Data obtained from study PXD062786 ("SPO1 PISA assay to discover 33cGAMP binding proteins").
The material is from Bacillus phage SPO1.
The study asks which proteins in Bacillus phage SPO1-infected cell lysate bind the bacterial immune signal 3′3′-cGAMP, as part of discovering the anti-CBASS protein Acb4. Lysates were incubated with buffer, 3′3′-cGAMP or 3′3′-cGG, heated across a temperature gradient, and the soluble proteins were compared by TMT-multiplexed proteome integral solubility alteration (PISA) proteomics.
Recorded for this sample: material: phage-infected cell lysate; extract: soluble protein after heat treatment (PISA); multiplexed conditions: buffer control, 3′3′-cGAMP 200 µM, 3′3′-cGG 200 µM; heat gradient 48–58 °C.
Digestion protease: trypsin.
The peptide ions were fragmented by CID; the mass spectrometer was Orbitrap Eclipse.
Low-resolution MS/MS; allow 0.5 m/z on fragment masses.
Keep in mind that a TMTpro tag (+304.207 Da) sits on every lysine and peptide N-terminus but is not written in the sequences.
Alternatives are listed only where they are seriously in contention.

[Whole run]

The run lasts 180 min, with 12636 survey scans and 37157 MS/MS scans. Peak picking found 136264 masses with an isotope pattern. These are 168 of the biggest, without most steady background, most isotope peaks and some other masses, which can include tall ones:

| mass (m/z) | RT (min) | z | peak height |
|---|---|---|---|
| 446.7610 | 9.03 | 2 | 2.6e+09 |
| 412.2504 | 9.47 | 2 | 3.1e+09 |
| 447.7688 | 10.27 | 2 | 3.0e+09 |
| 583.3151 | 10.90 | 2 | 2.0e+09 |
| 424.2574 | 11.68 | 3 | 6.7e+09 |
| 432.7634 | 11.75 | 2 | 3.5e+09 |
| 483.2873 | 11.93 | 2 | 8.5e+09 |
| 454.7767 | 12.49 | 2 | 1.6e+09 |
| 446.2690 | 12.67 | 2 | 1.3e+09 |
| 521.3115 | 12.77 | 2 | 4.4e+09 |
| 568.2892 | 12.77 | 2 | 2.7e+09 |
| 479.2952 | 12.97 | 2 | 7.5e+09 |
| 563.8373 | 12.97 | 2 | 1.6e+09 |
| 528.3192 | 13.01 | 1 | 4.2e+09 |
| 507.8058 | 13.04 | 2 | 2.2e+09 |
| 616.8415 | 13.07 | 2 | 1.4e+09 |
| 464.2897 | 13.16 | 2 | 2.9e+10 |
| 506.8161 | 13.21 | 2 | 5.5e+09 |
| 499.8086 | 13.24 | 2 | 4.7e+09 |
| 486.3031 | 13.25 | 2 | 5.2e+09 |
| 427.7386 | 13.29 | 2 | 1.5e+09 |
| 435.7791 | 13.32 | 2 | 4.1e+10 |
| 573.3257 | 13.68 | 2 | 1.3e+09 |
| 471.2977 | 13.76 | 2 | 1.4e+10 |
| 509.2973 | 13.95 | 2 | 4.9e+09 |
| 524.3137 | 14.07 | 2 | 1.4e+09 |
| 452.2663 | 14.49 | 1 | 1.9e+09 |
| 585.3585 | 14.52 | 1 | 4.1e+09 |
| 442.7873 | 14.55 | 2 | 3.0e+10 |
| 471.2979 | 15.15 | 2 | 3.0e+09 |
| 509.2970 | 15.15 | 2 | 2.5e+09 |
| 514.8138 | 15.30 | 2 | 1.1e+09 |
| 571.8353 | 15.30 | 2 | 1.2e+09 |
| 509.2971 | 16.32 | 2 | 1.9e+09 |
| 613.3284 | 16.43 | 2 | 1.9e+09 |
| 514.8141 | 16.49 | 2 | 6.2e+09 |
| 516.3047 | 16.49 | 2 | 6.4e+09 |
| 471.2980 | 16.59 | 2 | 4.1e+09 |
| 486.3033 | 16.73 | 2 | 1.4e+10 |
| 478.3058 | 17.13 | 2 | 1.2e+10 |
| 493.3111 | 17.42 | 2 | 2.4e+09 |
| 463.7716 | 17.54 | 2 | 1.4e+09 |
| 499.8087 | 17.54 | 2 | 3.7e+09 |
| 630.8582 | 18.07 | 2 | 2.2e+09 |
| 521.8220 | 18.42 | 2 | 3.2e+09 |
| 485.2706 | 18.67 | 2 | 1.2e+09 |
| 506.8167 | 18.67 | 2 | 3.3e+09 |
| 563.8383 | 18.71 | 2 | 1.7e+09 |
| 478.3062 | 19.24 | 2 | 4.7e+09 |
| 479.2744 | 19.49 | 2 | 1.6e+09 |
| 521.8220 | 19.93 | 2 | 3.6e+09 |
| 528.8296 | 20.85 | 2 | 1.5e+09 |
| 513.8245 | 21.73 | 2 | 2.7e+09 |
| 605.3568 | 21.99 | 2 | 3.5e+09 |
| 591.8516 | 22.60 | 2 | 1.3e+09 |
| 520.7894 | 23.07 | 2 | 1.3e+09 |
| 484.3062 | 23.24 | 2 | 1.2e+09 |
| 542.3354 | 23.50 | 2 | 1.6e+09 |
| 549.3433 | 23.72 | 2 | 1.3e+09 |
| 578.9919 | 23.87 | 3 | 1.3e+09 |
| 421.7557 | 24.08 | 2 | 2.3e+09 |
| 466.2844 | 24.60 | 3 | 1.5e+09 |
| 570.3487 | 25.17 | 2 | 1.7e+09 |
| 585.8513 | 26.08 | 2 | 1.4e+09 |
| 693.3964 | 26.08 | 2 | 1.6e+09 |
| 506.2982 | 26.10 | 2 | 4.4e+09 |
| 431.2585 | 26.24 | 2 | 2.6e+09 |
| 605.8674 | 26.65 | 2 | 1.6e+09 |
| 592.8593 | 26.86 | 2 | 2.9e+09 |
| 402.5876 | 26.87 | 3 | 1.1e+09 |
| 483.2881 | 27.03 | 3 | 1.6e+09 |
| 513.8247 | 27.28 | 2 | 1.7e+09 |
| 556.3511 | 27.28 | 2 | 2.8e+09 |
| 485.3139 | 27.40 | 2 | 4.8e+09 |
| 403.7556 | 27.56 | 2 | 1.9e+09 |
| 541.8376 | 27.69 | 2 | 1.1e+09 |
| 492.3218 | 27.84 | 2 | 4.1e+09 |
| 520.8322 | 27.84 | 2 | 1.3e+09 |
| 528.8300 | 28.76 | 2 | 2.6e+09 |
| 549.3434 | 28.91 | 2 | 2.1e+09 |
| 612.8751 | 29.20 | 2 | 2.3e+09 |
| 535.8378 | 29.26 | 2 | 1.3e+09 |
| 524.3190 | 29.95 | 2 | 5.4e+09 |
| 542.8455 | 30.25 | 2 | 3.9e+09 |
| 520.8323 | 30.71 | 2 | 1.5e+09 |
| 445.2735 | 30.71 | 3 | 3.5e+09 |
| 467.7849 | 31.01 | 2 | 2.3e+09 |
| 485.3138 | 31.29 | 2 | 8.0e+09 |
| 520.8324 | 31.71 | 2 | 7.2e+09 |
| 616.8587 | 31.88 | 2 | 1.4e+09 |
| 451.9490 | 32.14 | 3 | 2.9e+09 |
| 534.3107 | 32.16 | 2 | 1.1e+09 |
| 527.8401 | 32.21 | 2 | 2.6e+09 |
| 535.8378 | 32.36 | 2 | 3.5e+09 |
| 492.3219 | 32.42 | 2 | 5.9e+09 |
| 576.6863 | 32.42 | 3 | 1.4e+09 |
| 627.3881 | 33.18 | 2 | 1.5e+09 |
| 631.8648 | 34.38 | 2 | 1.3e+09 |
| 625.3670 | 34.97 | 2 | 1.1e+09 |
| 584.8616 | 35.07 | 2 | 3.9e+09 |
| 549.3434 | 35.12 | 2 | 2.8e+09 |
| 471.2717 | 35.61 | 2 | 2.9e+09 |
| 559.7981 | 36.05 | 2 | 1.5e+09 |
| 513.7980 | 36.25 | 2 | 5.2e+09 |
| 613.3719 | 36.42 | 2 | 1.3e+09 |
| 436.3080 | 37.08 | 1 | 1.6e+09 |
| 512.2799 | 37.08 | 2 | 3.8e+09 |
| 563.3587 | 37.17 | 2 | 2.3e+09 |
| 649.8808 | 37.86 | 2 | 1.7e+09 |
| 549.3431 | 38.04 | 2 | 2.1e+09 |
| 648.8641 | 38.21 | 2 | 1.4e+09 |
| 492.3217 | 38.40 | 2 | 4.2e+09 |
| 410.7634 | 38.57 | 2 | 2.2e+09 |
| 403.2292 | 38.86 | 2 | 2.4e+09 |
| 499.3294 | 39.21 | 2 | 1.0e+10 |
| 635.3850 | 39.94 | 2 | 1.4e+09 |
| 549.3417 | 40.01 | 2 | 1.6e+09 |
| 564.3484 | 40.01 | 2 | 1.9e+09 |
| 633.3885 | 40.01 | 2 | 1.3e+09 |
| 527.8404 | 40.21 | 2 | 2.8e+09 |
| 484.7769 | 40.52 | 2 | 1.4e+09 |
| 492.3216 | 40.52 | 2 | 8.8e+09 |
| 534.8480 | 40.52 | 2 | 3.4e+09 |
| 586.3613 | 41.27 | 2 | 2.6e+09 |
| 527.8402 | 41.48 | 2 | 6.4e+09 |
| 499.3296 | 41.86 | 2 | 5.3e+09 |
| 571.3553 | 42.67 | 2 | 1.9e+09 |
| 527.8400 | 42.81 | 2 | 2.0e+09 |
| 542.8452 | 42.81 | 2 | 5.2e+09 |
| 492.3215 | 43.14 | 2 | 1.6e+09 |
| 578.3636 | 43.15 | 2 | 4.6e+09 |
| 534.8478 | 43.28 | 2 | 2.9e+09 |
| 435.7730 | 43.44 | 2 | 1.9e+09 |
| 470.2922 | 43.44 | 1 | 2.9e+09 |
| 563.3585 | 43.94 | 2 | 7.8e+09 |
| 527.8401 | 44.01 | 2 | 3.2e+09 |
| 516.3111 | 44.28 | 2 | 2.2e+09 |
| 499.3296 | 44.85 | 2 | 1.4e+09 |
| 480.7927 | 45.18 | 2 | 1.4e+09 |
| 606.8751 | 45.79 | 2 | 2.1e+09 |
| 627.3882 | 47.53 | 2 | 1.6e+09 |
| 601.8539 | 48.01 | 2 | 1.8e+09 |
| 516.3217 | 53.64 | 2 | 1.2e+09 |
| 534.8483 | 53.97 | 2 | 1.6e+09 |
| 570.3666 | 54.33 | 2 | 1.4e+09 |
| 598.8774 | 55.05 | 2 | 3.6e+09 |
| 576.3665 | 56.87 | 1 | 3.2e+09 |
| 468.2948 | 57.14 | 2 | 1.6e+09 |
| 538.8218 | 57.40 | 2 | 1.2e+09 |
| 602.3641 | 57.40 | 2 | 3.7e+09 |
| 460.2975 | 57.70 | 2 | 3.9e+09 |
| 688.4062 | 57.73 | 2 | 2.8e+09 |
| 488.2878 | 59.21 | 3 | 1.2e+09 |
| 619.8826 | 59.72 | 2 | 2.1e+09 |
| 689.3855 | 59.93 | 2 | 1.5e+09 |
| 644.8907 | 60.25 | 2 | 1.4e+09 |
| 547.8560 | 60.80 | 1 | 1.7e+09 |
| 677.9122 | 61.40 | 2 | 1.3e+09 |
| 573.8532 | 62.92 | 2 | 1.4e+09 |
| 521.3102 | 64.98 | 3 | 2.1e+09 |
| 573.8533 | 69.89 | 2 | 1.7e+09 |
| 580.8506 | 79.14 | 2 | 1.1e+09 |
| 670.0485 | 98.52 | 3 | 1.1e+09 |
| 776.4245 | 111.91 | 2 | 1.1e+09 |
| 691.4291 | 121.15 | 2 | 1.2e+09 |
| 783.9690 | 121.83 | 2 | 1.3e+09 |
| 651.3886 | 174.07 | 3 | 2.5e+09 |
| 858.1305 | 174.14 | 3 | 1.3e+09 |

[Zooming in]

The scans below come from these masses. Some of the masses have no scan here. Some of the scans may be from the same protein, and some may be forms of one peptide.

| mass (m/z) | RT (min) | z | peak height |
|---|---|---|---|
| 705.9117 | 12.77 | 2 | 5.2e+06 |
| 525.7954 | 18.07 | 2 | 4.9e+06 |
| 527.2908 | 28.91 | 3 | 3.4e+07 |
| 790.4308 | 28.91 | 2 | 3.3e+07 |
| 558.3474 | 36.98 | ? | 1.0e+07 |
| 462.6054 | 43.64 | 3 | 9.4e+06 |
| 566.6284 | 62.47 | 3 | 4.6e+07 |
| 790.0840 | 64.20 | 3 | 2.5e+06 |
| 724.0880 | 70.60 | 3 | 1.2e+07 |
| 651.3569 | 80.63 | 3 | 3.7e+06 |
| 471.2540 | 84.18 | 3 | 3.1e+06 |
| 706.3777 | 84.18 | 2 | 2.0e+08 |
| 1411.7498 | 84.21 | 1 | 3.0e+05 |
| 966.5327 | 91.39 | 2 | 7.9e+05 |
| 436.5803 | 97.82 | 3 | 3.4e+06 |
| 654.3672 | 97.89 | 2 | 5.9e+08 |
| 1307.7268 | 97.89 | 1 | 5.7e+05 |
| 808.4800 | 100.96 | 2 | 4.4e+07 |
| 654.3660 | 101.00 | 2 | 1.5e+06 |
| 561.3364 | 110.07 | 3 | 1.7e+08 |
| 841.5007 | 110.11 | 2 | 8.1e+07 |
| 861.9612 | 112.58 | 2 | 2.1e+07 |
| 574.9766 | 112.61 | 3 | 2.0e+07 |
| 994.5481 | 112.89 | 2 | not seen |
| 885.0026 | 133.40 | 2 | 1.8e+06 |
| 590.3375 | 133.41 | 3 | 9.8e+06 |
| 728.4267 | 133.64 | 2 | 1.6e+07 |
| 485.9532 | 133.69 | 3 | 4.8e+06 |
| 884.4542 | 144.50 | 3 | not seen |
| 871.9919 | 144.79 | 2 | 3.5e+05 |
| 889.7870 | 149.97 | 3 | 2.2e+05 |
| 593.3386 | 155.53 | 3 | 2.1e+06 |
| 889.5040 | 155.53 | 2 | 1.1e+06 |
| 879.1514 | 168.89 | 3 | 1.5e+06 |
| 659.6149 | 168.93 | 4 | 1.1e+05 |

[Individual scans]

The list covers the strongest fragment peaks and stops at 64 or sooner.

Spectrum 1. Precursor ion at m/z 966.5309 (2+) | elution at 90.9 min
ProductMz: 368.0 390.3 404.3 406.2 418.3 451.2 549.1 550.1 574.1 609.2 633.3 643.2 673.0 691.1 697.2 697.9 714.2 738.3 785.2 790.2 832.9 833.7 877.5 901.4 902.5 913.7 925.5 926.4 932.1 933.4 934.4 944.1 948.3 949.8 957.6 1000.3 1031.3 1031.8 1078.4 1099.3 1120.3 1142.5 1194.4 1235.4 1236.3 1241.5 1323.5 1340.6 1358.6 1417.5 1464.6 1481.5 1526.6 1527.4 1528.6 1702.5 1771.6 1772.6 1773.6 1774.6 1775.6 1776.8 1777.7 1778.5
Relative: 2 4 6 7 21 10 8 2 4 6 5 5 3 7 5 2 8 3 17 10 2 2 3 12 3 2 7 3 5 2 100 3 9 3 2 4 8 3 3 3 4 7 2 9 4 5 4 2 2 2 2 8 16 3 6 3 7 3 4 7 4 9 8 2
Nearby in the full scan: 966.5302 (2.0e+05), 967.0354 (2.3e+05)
Peak identities:
ion	m/z
b5	790.2
y1	451.2
b9	1235.4
b11	1481.5
b4	691.1
y7	1142.5
b1	404.3
y11	1528.6
y8	1241.5
y3	697.2
b9 M+1	1236.3
y9-NH3	1323.5
b8	1120.3
b3-H2O	574.1
b6	877.5
y9	1340.6
b11-NH3	1464.6
Shortlist:
#1 VSTVVSENDM(+15.99)VK, probability 0.99

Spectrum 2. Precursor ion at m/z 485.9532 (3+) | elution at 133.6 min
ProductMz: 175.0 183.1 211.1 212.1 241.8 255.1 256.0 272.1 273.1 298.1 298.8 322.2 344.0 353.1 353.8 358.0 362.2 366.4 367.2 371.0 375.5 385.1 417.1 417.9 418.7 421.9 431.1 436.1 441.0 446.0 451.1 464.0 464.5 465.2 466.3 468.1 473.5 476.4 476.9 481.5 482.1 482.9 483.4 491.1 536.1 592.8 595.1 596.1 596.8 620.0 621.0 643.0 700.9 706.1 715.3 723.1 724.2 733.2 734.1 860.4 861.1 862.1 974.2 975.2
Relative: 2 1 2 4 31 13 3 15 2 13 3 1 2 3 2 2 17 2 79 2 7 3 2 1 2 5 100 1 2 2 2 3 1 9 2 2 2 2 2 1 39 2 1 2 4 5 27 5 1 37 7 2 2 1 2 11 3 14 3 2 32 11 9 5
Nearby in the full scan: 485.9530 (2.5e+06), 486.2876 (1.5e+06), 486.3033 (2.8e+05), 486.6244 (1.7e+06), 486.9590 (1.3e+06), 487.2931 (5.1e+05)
Peak identities:
ion	m/z
b5^2+	431.1
b4^2+ or y3-H2O	367.2
y4	482.1
b3	620.0
b5	861.1
y4^2+	241.8
y5	595.1
y6^2+	362.2
y2	272.1
b4	733.2
y5^2+	298.1
y2-NH3	255.1
y6	723.1
b5 M+1	862.1
b6	974.2
y4-NH3	465.2
b3 M+1	621.0
y5 M+1	596.1
b8^2+	592.8
b6 M+1	975.2
b7^2+	536.1
b4 M+1	734.1
y4-H2O	464.0
y3	385.1
y6 M+1	724.2
y1	175.0
y7^2+	418.7
y4 M+1	482.9
y4-NH3 M+1	466.3
Shortlist:
#1 GEELQLPLPR, probability 0.99

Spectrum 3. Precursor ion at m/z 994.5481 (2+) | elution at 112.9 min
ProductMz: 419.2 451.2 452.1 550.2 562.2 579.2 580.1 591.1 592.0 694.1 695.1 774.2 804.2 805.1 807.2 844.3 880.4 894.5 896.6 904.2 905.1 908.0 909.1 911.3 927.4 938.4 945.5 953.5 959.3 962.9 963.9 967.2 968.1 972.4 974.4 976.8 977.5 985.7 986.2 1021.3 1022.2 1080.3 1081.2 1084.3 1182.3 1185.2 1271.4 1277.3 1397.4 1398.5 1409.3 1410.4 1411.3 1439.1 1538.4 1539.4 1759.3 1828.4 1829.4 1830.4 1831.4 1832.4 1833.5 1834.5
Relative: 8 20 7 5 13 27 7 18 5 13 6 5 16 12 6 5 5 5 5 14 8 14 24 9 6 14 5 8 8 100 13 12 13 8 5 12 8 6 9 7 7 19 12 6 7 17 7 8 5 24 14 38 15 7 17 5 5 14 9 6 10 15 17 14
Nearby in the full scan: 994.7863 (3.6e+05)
Peak identities:
ion	m/z
y2	579.2
y1	451.2
b7	1080.3
b3	591.1
b5	804.2
b10	1409.3
y3	694.1
y2-NH3	562.2
b6	967.2
b7 M+1	1081.2
b1	419.2
b9-NH3	1277.3
y2 M+1	580.1
y1 M+1	452.1
y6	1021.3
y4	807.2
y3 M+1	695.1
b3 M+1	592.0
Shortlist:
#1 NGDNVYLTIDQK, probability 0.99

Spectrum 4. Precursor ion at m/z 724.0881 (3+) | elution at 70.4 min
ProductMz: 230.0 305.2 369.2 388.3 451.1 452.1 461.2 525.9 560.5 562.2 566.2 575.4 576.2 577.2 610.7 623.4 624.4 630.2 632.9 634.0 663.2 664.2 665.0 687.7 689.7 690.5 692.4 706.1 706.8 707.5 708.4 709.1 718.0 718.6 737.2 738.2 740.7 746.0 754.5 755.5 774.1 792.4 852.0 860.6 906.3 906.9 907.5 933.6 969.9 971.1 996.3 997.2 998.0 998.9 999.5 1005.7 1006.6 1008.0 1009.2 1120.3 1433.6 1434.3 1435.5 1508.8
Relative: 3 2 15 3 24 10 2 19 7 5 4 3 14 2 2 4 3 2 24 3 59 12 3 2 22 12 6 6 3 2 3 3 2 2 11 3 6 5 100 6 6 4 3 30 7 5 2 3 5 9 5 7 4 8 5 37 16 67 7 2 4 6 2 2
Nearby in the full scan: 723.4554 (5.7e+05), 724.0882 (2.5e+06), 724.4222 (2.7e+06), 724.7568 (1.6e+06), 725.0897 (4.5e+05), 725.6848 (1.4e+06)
Peak identities:
ion	m/z
b8^2+	754.5
y3	663.2
b10^2+	860.6
y1	451.1
b6^2+	632.9
b7^2+	689.7
b4^2+	525.9
b1^2+	369.2
b5^2+	576.2
y3 M+1	664.2
b1	737.2
y5	906.3
y10	1433.6
y4	792.4
y2	566.2
b1 M+1	738.2
b3^2+	461.2
y7	1120.3
Shortlist:
#1 KPSETLNEPDK, probability 0.99

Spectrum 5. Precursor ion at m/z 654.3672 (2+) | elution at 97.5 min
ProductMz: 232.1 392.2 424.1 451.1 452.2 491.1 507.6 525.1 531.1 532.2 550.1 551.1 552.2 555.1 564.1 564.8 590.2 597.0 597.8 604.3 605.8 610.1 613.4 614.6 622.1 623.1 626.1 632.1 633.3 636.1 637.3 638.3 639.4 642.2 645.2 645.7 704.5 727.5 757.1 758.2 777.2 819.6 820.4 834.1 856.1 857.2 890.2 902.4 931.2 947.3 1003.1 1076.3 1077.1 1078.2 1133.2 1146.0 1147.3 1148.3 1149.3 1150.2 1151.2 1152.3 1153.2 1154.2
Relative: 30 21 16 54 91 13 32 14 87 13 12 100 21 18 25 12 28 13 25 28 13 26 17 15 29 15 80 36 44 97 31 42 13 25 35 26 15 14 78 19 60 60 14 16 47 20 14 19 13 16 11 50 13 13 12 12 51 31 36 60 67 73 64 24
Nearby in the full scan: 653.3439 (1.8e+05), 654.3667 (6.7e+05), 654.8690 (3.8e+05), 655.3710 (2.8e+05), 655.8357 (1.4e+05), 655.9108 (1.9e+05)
Peak identities:
ion	m/z
b2	551.1
b1	452.2
y5	531.1
y7	757.1
b4	777.2
b7	1076.3
y8	856.1
precursor-H2O^2+	645.2
y2	232.1
y6-H2O	642.2
b2 M+1	552.2
y8 M+1	857.2
y7 M+1	758.2
b6	947.3
b5	834.1
a1	424.1
y5 M+1	532.2
b7 M+1	1077.1
Shortlist:
#1 FVPEGIEGR, probability 0.99

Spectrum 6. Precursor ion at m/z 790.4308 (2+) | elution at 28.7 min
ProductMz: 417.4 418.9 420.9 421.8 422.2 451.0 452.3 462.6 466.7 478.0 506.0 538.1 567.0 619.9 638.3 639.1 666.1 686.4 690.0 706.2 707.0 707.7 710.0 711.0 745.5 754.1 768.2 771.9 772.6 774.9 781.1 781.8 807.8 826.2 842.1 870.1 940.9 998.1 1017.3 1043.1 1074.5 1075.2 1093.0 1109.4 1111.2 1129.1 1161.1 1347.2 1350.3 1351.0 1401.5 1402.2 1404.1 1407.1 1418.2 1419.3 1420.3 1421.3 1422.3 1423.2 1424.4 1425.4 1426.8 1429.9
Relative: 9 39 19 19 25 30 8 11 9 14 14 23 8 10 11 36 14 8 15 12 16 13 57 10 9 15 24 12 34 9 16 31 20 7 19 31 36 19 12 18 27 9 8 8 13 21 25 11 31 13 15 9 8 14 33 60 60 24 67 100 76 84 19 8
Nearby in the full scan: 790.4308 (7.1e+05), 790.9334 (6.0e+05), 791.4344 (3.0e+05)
Peak identities:
ion	m/z
y4	710.0
b1	418.9
y3	639.1
b6	870.1
y1	451.0
y9	1161.1
y2	538.1
b9	1129.1
precursor-H2O^2+	781.1
b5	707.0
b5-NH3	690.0
b2	506.0
a2	478.0
b9-H2O	1111.2
y7	1017.3
b4	619.9
y4 M+1	711.0
Shortlist:
#1 NSGGSYATSK, probability 0.99

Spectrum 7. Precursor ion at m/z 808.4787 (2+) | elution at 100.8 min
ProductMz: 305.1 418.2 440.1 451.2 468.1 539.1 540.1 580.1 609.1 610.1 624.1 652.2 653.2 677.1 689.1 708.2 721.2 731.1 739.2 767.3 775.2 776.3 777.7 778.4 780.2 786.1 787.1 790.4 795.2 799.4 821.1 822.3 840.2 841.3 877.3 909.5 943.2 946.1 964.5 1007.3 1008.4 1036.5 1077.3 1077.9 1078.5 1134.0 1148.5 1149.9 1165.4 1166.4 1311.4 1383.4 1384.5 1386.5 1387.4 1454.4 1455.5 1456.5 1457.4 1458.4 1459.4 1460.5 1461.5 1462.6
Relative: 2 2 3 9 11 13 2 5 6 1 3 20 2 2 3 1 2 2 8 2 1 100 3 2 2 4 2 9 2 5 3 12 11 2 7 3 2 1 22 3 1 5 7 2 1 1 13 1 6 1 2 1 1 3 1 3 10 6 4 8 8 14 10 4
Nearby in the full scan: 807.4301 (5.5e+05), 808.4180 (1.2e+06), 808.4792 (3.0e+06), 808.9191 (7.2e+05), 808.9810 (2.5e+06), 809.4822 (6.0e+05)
Peak identities:
ion	m/z
y4	776.3
y6	964.5
b3	652.2
y8	1148.5
b2	539.1
b5-H2O	822.3
b5	840.2
b1	468.1
y1	451.2
b4	739.2
y7	1077.3
y5	877.3
b8	1165.4
y2	580.1
b7	1036.5
precursor-H2O^2+	799.4
a1	440.1
a6	909.5
a3	624.1
b3 M+1	653.2
b2 M+1	540.1
b5 M+1	841.3
b8 M+1	1166.4
Shortlist:
#1 YAISTPVEK, probability 0.99

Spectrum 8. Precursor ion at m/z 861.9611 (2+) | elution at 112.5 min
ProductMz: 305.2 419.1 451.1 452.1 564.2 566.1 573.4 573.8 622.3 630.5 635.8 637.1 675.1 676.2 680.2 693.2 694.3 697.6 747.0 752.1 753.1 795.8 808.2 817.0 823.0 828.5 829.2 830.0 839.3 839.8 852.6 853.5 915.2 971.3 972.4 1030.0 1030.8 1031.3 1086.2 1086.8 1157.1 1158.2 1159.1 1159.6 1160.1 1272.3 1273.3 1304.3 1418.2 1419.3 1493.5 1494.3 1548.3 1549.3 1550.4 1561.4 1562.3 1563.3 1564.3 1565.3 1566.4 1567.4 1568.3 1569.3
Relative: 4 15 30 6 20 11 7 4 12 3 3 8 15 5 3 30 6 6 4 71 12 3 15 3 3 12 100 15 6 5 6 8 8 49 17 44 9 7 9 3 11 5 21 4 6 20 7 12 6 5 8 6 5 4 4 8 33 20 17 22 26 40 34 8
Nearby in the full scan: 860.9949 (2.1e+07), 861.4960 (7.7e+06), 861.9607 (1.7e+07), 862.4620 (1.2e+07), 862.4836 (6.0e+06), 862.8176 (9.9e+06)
Peak identities:
ion	m/z
b4	752.1
y5	971.3
b6	1030.0
y1	451.1
y3	693.2
b7	1159.1
y2	564.2
b8	1272.3
y5 M+1	972.4
y3-H2O	675.1
y4	808.2
b1	419.1
b4 M+1	753.1
y8	1304.3
b2	566.1
y6	1086.2
b5	915.2
b3	637.1
b8 M+1	1273.3
y1 M+1	452.1
y3 M+1	694.3
Shortlist:
#1 NFADYDEIK, probability 0.99

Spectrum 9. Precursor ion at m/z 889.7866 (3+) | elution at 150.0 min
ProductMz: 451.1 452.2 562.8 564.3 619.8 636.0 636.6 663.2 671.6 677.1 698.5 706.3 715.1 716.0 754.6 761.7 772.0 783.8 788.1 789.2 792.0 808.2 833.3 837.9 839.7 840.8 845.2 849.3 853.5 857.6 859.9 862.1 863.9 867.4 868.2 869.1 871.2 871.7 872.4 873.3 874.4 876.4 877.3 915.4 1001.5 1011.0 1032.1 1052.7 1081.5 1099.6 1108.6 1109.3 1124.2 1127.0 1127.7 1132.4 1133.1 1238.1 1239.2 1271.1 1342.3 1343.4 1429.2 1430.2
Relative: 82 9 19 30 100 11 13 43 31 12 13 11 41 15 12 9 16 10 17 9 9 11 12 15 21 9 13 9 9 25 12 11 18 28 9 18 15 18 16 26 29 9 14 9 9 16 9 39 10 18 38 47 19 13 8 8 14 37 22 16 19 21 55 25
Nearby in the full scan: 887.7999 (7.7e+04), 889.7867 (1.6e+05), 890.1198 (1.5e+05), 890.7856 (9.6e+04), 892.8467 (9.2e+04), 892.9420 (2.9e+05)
Peak identities: none made
Shortlist: none found

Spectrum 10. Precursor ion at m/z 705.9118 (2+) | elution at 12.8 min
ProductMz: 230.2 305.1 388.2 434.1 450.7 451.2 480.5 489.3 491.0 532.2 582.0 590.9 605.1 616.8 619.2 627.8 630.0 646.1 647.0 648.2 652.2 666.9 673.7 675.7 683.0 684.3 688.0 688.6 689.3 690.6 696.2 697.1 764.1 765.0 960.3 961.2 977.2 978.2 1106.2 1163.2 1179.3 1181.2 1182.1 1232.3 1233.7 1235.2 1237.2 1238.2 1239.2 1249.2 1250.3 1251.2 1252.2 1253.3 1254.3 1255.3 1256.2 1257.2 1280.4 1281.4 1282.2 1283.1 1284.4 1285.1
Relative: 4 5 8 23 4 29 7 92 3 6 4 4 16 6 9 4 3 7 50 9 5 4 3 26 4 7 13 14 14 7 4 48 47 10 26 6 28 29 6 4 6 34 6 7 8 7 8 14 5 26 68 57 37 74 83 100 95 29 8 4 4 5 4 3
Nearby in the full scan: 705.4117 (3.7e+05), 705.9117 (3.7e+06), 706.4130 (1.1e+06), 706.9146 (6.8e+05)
Peak identities:
ion	m/z
y6^2+	489.3
b3	647.0
y4	764.1
y1	451.2
y6	977.2
b6	960.3
b1	434.1
y4 M+1	765.0
b3 M+1	648.2
a3	619.2
b6 M+1	961.2
b3-NH3	630.0
b2	491.0
Shortlist:
#1 EGRPSEK, probability 0.65
#2 anything else, probability 0.35

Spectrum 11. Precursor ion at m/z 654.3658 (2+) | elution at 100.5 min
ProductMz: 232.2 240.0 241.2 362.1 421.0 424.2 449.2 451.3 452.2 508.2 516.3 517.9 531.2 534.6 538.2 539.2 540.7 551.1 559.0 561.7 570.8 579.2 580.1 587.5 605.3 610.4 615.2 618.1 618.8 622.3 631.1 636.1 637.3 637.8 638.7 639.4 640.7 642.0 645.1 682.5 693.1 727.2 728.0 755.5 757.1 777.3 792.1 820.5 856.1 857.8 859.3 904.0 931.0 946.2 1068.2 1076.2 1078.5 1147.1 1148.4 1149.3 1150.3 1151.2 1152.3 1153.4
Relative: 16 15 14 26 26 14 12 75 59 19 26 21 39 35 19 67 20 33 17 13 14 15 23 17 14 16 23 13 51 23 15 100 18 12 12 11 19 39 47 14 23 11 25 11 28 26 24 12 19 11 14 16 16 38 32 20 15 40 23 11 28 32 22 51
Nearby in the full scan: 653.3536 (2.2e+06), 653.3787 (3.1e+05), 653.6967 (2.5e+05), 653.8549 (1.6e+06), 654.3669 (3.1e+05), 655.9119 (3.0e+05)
Same precursor as scan 5, but 3 min later. The peaks in common include scan 5's b2, b4, y2, y5, y7 and y8.
Peak identities:
ion	m/z
precursor-H2O^2+	645.1
y5	531.2
b2	551.1
y7	757.1
b4	777.3
y8	856.1
y2	232.2
a1	424.2
Shortlist:
#1 FVPEGIEGR, probability 0.85
#2 anything else, probability 0.15

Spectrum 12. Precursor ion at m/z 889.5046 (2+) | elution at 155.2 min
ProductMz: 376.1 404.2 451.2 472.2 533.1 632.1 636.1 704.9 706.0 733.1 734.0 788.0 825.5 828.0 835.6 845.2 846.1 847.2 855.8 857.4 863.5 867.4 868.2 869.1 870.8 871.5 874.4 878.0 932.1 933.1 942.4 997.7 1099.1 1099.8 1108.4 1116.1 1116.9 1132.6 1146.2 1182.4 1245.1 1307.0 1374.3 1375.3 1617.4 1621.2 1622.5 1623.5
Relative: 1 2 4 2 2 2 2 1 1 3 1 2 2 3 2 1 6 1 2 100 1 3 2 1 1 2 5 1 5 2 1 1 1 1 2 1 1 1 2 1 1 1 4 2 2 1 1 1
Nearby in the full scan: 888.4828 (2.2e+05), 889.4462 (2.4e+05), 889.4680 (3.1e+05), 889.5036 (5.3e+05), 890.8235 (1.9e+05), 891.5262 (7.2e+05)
Peak identities:
ion	m/z
b5	846.1
y8	932.1
y12	1374.3
b4	733.1
y4	472.2
b3	632.1
b2	533.1
y8 M+1	933.1
y12 M+1	1375.3
b5 M+1	847.2
b4 M+1	734.0
Shortlist:
#1 VEVTIPM(+15.99)TDLALR, probability 0.90

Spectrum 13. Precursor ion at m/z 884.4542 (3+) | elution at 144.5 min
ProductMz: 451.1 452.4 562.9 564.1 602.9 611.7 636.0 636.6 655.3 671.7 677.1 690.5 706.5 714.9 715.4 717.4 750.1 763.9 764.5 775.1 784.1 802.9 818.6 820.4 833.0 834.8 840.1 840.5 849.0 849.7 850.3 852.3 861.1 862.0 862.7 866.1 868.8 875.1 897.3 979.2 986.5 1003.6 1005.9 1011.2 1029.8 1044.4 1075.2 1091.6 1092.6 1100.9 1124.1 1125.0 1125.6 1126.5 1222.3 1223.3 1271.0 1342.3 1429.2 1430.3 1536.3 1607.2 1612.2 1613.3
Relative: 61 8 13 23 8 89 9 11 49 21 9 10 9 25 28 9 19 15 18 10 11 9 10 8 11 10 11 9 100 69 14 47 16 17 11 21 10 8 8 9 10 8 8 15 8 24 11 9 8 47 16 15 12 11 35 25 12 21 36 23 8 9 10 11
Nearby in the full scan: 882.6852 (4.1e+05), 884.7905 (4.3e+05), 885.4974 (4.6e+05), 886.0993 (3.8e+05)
Peak identities:
ion	m/z
y8^2+	611.7
b13^2+	849.7
y1	451.1
y9^2+	655.3
b17^2+	1100.9
b10	1429.2
y8	1222.3
b10^2+	715.4
y8 M+1	1223.3
b16^2+	1044.4
b10 M+1	1430.3
y2	564.1
b9^2+	671.7
b9	1342.3
y11^2+	764.5
b7	1124.1
b6	1011.2
b4	784.1
y13-H2O^2+	868.8
y10^2+	690.5
y3	677.1
b5	897.3
Shortlist:
#1 SNYDLNLM(+15.99)ASPGDEM(+15.99)LIK, probability 0.99

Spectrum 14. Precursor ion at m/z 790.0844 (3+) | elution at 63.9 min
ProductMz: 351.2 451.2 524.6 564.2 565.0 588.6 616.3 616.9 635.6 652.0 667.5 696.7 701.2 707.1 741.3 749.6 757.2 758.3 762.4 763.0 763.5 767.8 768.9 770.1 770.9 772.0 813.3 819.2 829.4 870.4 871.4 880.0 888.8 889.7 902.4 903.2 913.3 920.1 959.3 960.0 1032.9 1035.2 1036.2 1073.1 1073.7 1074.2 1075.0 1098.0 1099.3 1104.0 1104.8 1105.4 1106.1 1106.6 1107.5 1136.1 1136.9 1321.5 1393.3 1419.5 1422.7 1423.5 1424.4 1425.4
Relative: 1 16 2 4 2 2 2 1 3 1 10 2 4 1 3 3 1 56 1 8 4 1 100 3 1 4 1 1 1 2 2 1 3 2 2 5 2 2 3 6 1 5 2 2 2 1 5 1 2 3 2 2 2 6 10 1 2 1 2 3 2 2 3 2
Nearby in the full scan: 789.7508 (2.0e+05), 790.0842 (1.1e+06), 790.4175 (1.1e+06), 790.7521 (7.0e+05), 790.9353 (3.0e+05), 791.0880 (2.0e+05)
Peak identities:
ion	m/z
y1	451.2
y9^2+	667.5
b7	1035.2
y3	701.2
y13^2+	888.8
b12^2+	770.1
b7 M+1	1036.2
Shortlist:
#1 GTENLTDTGQAM(+15.99)QHIK, probability 0.99

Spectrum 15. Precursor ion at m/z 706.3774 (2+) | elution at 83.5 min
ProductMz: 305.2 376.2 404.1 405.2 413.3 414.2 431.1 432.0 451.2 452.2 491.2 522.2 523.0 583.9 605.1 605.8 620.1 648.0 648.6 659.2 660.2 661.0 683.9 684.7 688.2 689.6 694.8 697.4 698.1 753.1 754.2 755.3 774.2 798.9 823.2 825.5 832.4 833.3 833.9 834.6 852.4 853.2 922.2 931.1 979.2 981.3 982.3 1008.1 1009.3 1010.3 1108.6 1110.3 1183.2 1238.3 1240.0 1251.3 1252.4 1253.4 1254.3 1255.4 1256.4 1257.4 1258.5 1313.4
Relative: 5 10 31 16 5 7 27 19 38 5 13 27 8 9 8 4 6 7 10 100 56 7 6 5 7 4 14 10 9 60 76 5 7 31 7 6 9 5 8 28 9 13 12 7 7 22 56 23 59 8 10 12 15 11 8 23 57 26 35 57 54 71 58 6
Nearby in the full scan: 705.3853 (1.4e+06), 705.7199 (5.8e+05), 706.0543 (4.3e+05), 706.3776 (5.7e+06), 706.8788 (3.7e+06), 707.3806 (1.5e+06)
Peak identities:
ion	m/z
y6	659.2
b4	753.1
y6 M+1	660.2
b1	404.1
y4	431.1
y9	1008.1
b6	981.3
b2	491.2
a1	376.2
precursor-H2O^2+	697.4
precursor-NH3^2+	698.1
b5	852.4
y7	774.2
y4-NH3	414.2
b3-H2O	620.1
Shortlist:
#1 VSFDVEQGAR, probability 0.99

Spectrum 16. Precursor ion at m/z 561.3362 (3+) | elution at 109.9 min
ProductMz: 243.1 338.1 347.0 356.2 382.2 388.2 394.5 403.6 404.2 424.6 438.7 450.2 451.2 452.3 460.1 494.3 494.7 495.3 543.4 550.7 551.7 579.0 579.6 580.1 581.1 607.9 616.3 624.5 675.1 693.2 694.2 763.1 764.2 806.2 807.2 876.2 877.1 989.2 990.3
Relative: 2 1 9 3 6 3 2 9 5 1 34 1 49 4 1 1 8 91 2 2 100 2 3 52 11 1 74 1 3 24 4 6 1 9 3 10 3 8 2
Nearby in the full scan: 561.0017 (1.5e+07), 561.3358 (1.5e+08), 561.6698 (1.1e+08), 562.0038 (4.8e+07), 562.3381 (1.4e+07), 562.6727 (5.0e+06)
Peak identities:
ion	m/z
b7^2+	551.7
b6^2+	495.3
b8^2+	616.3
y2	580.1
y1	451.2
b5^2+	438.7
y3	693.2
b5	876.2
y3^2+	347.0
y4^2+	403.6
y4	806.2
b6	989.2
b4	763.1
b4^2+	382.2
y3 M+1	694.2
y1 M+1	452.3
b5 M+1	877.1
y3-H2O	675.1
y4 M+1	807.2
b6 M+1	990.3
b4 M+1	764.2
Shortlist:
#1 DTNQILLEK, probability 0.99
Protein: Gp2.8 (2.8, B6V2M8)

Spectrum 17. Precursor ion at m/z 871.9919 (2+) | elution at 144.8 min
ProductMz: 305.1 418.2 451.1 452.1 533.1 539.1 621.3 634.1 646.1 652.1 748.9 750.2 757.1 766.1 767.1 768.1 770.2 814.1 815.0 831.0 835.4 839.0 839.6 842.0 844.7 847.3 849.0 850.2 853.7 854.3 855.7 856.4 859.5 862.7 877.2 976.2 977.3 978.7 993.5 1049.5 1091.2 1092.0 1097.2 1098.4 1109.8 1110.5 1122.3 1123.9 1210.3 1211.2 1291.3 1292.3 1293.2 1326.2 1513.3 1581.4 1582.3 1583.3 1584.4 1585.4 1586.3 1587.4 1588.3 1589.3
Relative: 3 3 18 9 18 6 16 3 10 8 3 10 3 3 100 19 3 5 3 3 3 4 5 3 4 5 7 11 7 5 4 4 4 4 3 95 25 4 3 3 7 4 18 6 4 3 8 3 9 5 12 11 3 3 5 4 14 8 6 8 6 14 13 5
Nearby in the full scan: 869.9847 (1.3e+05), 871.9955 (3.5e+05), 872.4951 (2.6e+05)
Peak identities:
ion	m/z
b4	767.1
y6	976.2
y6 M+1	977.3
b4 M+1	768.1
y1	451.1
y3	621.3
y9	1291.3
y9^2+	646.1
y4	750.2
b3	652.1
b7	1122.3
y7	1091.2
b2	539.1
y7 M+1	1092.0
precursor-H2O^2+	862.7
b3-H2O	634.1
Shortlist:
#1 FSIDPEEGLK, probability 0.99

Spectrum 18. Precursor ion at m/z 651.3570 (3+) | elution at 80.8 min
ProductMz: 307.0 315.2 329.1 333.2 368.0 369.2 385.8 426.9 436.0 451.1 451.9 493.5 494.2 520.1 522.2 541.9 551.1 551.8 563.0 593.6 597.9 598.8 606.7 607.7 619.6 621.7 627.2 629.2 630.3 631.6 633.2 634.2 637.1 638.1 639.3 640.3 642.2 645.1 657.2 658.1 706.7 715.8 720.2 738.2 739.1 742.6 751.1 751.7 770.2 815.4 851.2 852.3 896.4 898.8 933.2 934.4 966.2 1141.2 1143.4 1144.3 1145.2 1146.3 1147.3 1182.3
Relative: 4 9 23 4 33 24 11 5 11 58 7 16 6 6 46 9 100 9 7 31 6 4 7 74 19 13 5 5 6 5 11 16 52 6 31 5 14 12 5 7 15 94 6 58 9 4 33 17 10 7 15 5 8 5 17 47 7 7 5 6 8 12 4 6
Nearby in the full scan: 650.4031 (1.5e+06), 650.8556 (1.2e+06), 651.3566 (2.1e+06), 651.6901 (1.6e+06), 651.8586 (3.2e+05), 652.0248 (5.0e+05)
Peak identities:
ion	m/z
b7^2+	551.1
b10^2+	715.8
b8^2+	607.7
y1	451.1
y4	738.2
y3	637.1
y2	522.2
b11^2+	751.1
b3^2+	329.1
b6^2+	493.5
b10-H2O^2+	706.7
y5	851.2
precursor-H2O^3+	645.1
b4^2+	385.8
b5^2+	436.0
b4	770.2
y4 M+1	739.1
b9^2+	658.1
y6	966.2
y8	1182.3
y3 M+1	638.1
y4-H2O	720.2
b2	520.1
y5 M+1	852.3
a3	629.2
b3	657.2
Shortlist:
#1 NTHLTDDLTDAK, probability 0.99
Protein: Gp2.8 (2.8, B6V2M8)

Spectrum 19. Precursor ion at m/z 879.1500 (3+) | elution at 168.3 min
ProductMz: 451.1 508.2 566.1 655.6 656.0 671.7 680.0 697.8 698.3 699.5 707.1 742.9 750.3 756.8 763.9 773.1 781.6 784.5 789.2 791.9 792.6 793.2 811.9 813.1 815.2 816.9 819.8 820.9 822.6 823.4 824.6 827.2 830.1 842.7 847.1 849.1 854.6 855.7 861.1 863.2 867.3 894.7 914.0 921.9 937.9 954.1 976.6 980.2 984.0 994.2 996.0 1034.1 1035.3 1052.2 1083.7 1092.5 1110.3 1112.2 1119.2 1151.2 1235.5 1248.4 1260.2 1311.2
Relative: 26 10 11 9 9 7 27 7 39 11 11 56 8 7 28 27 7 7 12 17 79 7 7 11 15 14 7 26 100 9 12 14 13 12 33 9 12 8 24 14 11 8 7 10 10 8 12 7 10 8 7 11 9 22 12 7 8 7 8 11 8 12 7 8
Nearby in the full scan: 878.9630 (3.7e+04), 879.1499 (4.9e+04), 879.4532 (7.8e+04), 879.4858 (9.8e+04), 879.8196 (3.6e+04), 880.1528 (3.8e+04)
Peak identities:
ion	m/z
b12^2+	792.6
b11^2+	742.9
b4	773.1
y3	680.0
b13^2+	820.9
y1	451.1
y7	1052.2
y5-NH3	863.2
y13^2+	827.2
y2	566.1
y8	1151.2
b10^2+	707.1
b15^2+	921.9
y11^2+	697.8
y4	793.2
b9^2+	671.7
Shortlist:
#1 QLNIPLEETAAVGDSLNDK, probability 0.99

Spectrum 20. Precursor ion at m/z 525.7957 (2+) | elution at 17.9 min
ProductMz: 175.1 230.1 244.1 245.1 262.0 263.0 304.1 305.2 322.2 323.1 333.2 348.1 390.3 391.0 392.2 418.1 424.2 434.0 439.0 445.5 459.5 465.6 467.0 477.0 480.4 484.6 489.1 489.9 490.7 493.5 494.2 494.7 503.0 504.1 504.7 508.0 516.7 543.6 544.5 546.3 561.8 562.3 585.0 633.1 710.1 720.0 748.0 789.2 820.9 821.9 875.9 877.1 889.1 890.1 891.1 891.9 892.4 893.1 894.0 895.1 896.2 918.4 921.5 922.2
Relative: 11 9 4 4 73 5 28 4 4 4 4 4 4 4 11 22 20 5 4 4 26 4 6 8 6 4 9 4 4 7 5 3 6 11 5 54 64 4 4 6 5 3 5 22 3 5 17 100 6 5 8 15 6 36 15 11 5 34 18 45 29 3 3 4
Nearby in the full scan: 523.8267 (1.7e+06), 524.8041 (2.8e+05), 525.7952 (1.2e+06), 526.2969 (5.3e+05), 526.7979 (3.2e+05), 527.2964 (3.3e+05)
Peak identities:
ion	m/z
b6	789.2
y2	262.0
precursor-H2O^2+	516.7
y7	633.1
b1	418.1
y1	175.1
b2	489.1
b3	546.3
y3	391.0
Shortlist:
#1 LAGGGESR, probability 0.60
#2 anything else, probability 0.40

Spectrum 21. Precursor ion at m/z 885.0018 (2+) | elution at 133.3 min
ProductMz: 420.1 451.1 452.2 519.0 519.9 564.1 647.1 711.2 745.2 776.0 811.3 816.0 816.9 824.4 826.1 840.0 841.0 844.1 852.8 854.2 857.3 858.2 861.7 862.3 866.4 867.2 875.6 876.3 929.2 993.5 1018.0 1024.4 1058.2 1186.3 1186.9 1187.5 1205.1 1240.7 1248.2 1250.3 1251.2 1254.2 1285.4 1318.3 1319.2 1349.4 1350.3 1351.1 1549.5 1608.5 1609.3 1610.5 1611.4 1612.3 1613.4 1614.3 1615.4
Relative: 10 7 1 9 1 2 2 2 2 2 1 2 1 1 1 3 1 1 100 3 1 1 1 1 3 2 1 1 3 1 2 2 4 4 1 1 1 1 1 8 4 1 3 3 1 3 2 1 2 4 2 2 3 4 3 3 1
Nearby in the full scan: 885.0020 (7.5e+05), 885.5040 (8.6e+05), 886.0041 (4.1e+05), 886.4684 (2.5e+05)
Peak identities:
ion	m/z
b1	420.1
b2	519.0
y8	1250.3
y1	451.1
y8 M+1	1251.2
b7	1058.2
b6	929.2
y9	1349.4
b9	1318.3
y4	840.0
y2	564.1
y3	711.2
y9 M+1	1350.3
y1 M+1	452.2
b9 M+1	1319.2
y4 M+1	841.0
b2 M+1	519.9
Shortlist:
#1 DVPEAIEM(+15.99)IK, probability 0.99

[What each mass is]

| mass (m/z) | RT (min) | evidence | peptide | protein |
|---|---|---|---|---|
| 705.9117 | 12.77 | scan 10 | EGRPSEK (uncertain) | - |
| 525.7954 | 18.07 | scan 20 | LAGGGESR (uncertain) | - |
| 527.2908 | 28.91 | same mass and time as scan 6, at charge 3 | NSGGSYATSK | - |
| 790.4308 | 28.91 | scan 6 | NSGGSYATSK | - |
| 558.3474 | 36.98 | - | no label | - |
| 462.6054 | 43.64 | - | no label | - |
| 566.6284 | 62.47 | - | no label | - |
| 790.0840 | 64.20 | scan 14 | GTENLTDTGQAM(+15.99)QHIK | - |
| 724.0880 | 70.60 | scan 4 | KPSETLNEPDK | - |
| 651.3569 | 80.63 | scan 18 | NTHLTDDLTDAK | Gp2.8 (B6V2M8) |
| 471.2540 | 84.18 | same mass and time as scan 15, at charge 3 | VSFDVEQGAR | - |
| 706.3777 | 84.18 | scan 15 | VSFDVEQGAR | - |
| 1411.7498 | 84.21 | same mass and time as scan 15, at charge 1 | VSFDVEQGAR | - |
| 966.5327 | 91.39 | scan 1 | VSTVVSENDM(+15.99)VK | - |
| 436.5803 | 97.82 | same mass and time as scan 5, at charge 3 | FVPEGIEGR | - |
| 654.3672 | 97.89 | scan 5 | FVPEGIEGR | - |
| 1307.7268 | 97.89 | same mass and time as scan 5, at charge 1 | FVPEGIEGR | - |
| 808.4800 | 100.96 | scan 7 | YAISTPVEK | - |
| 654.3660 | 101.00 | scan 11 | FVPEGIEGR | - |
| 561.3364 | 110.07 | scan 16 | DTNQILLEK | Gp2.8 (B6V2M8) |
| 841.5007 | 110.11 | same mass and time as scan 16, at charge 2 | DTNQILLEK | Gp2.8 (B6V2M8) |
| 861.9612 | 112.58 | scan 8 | NFADYDEIK | - |
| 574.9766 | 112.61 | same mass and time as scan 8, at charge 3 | NFADYDEIK | - |
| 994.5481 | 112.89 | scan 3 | NGDNVYLTIDQK | - |
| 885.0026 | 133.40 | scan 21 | DVPEAIEM(+15.99)IK | - |
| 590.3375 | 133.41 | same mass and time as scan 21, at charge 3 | DVPEAIEM(+15.99)IK | - |
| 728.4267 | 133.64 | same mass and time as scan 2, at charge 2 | GEELQLPLPR | - |
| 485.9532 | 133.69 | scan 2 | GEELQLPLPR | - |
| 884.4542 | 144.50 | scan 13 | SNYDLNLM(+15.99)ASPGDEM(+15.99)LIK | - |
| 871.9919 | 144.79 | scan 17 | FSIDPEEGLK | - |
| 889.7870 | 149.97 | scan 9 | no label | - |
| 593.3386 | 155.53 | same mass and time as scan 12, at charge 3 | VEVTIPM(+15.99)TDLALR | - |
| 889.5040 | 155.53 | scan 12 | VEVTIPM(+15.99)TDLALR | - |
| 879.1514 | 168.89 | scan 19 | QLNIPLEETAAVGDSLNDK | - |
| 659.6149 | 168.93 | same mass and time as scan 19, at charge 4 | QLNIPLEETAAVGDSLNDK | - |

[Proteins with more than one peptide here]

- Scans 16 and 18: 2 peptides of Gp2.8 (2.8, B6V2M8). These scans cover residues 9-29 of its 211 residues.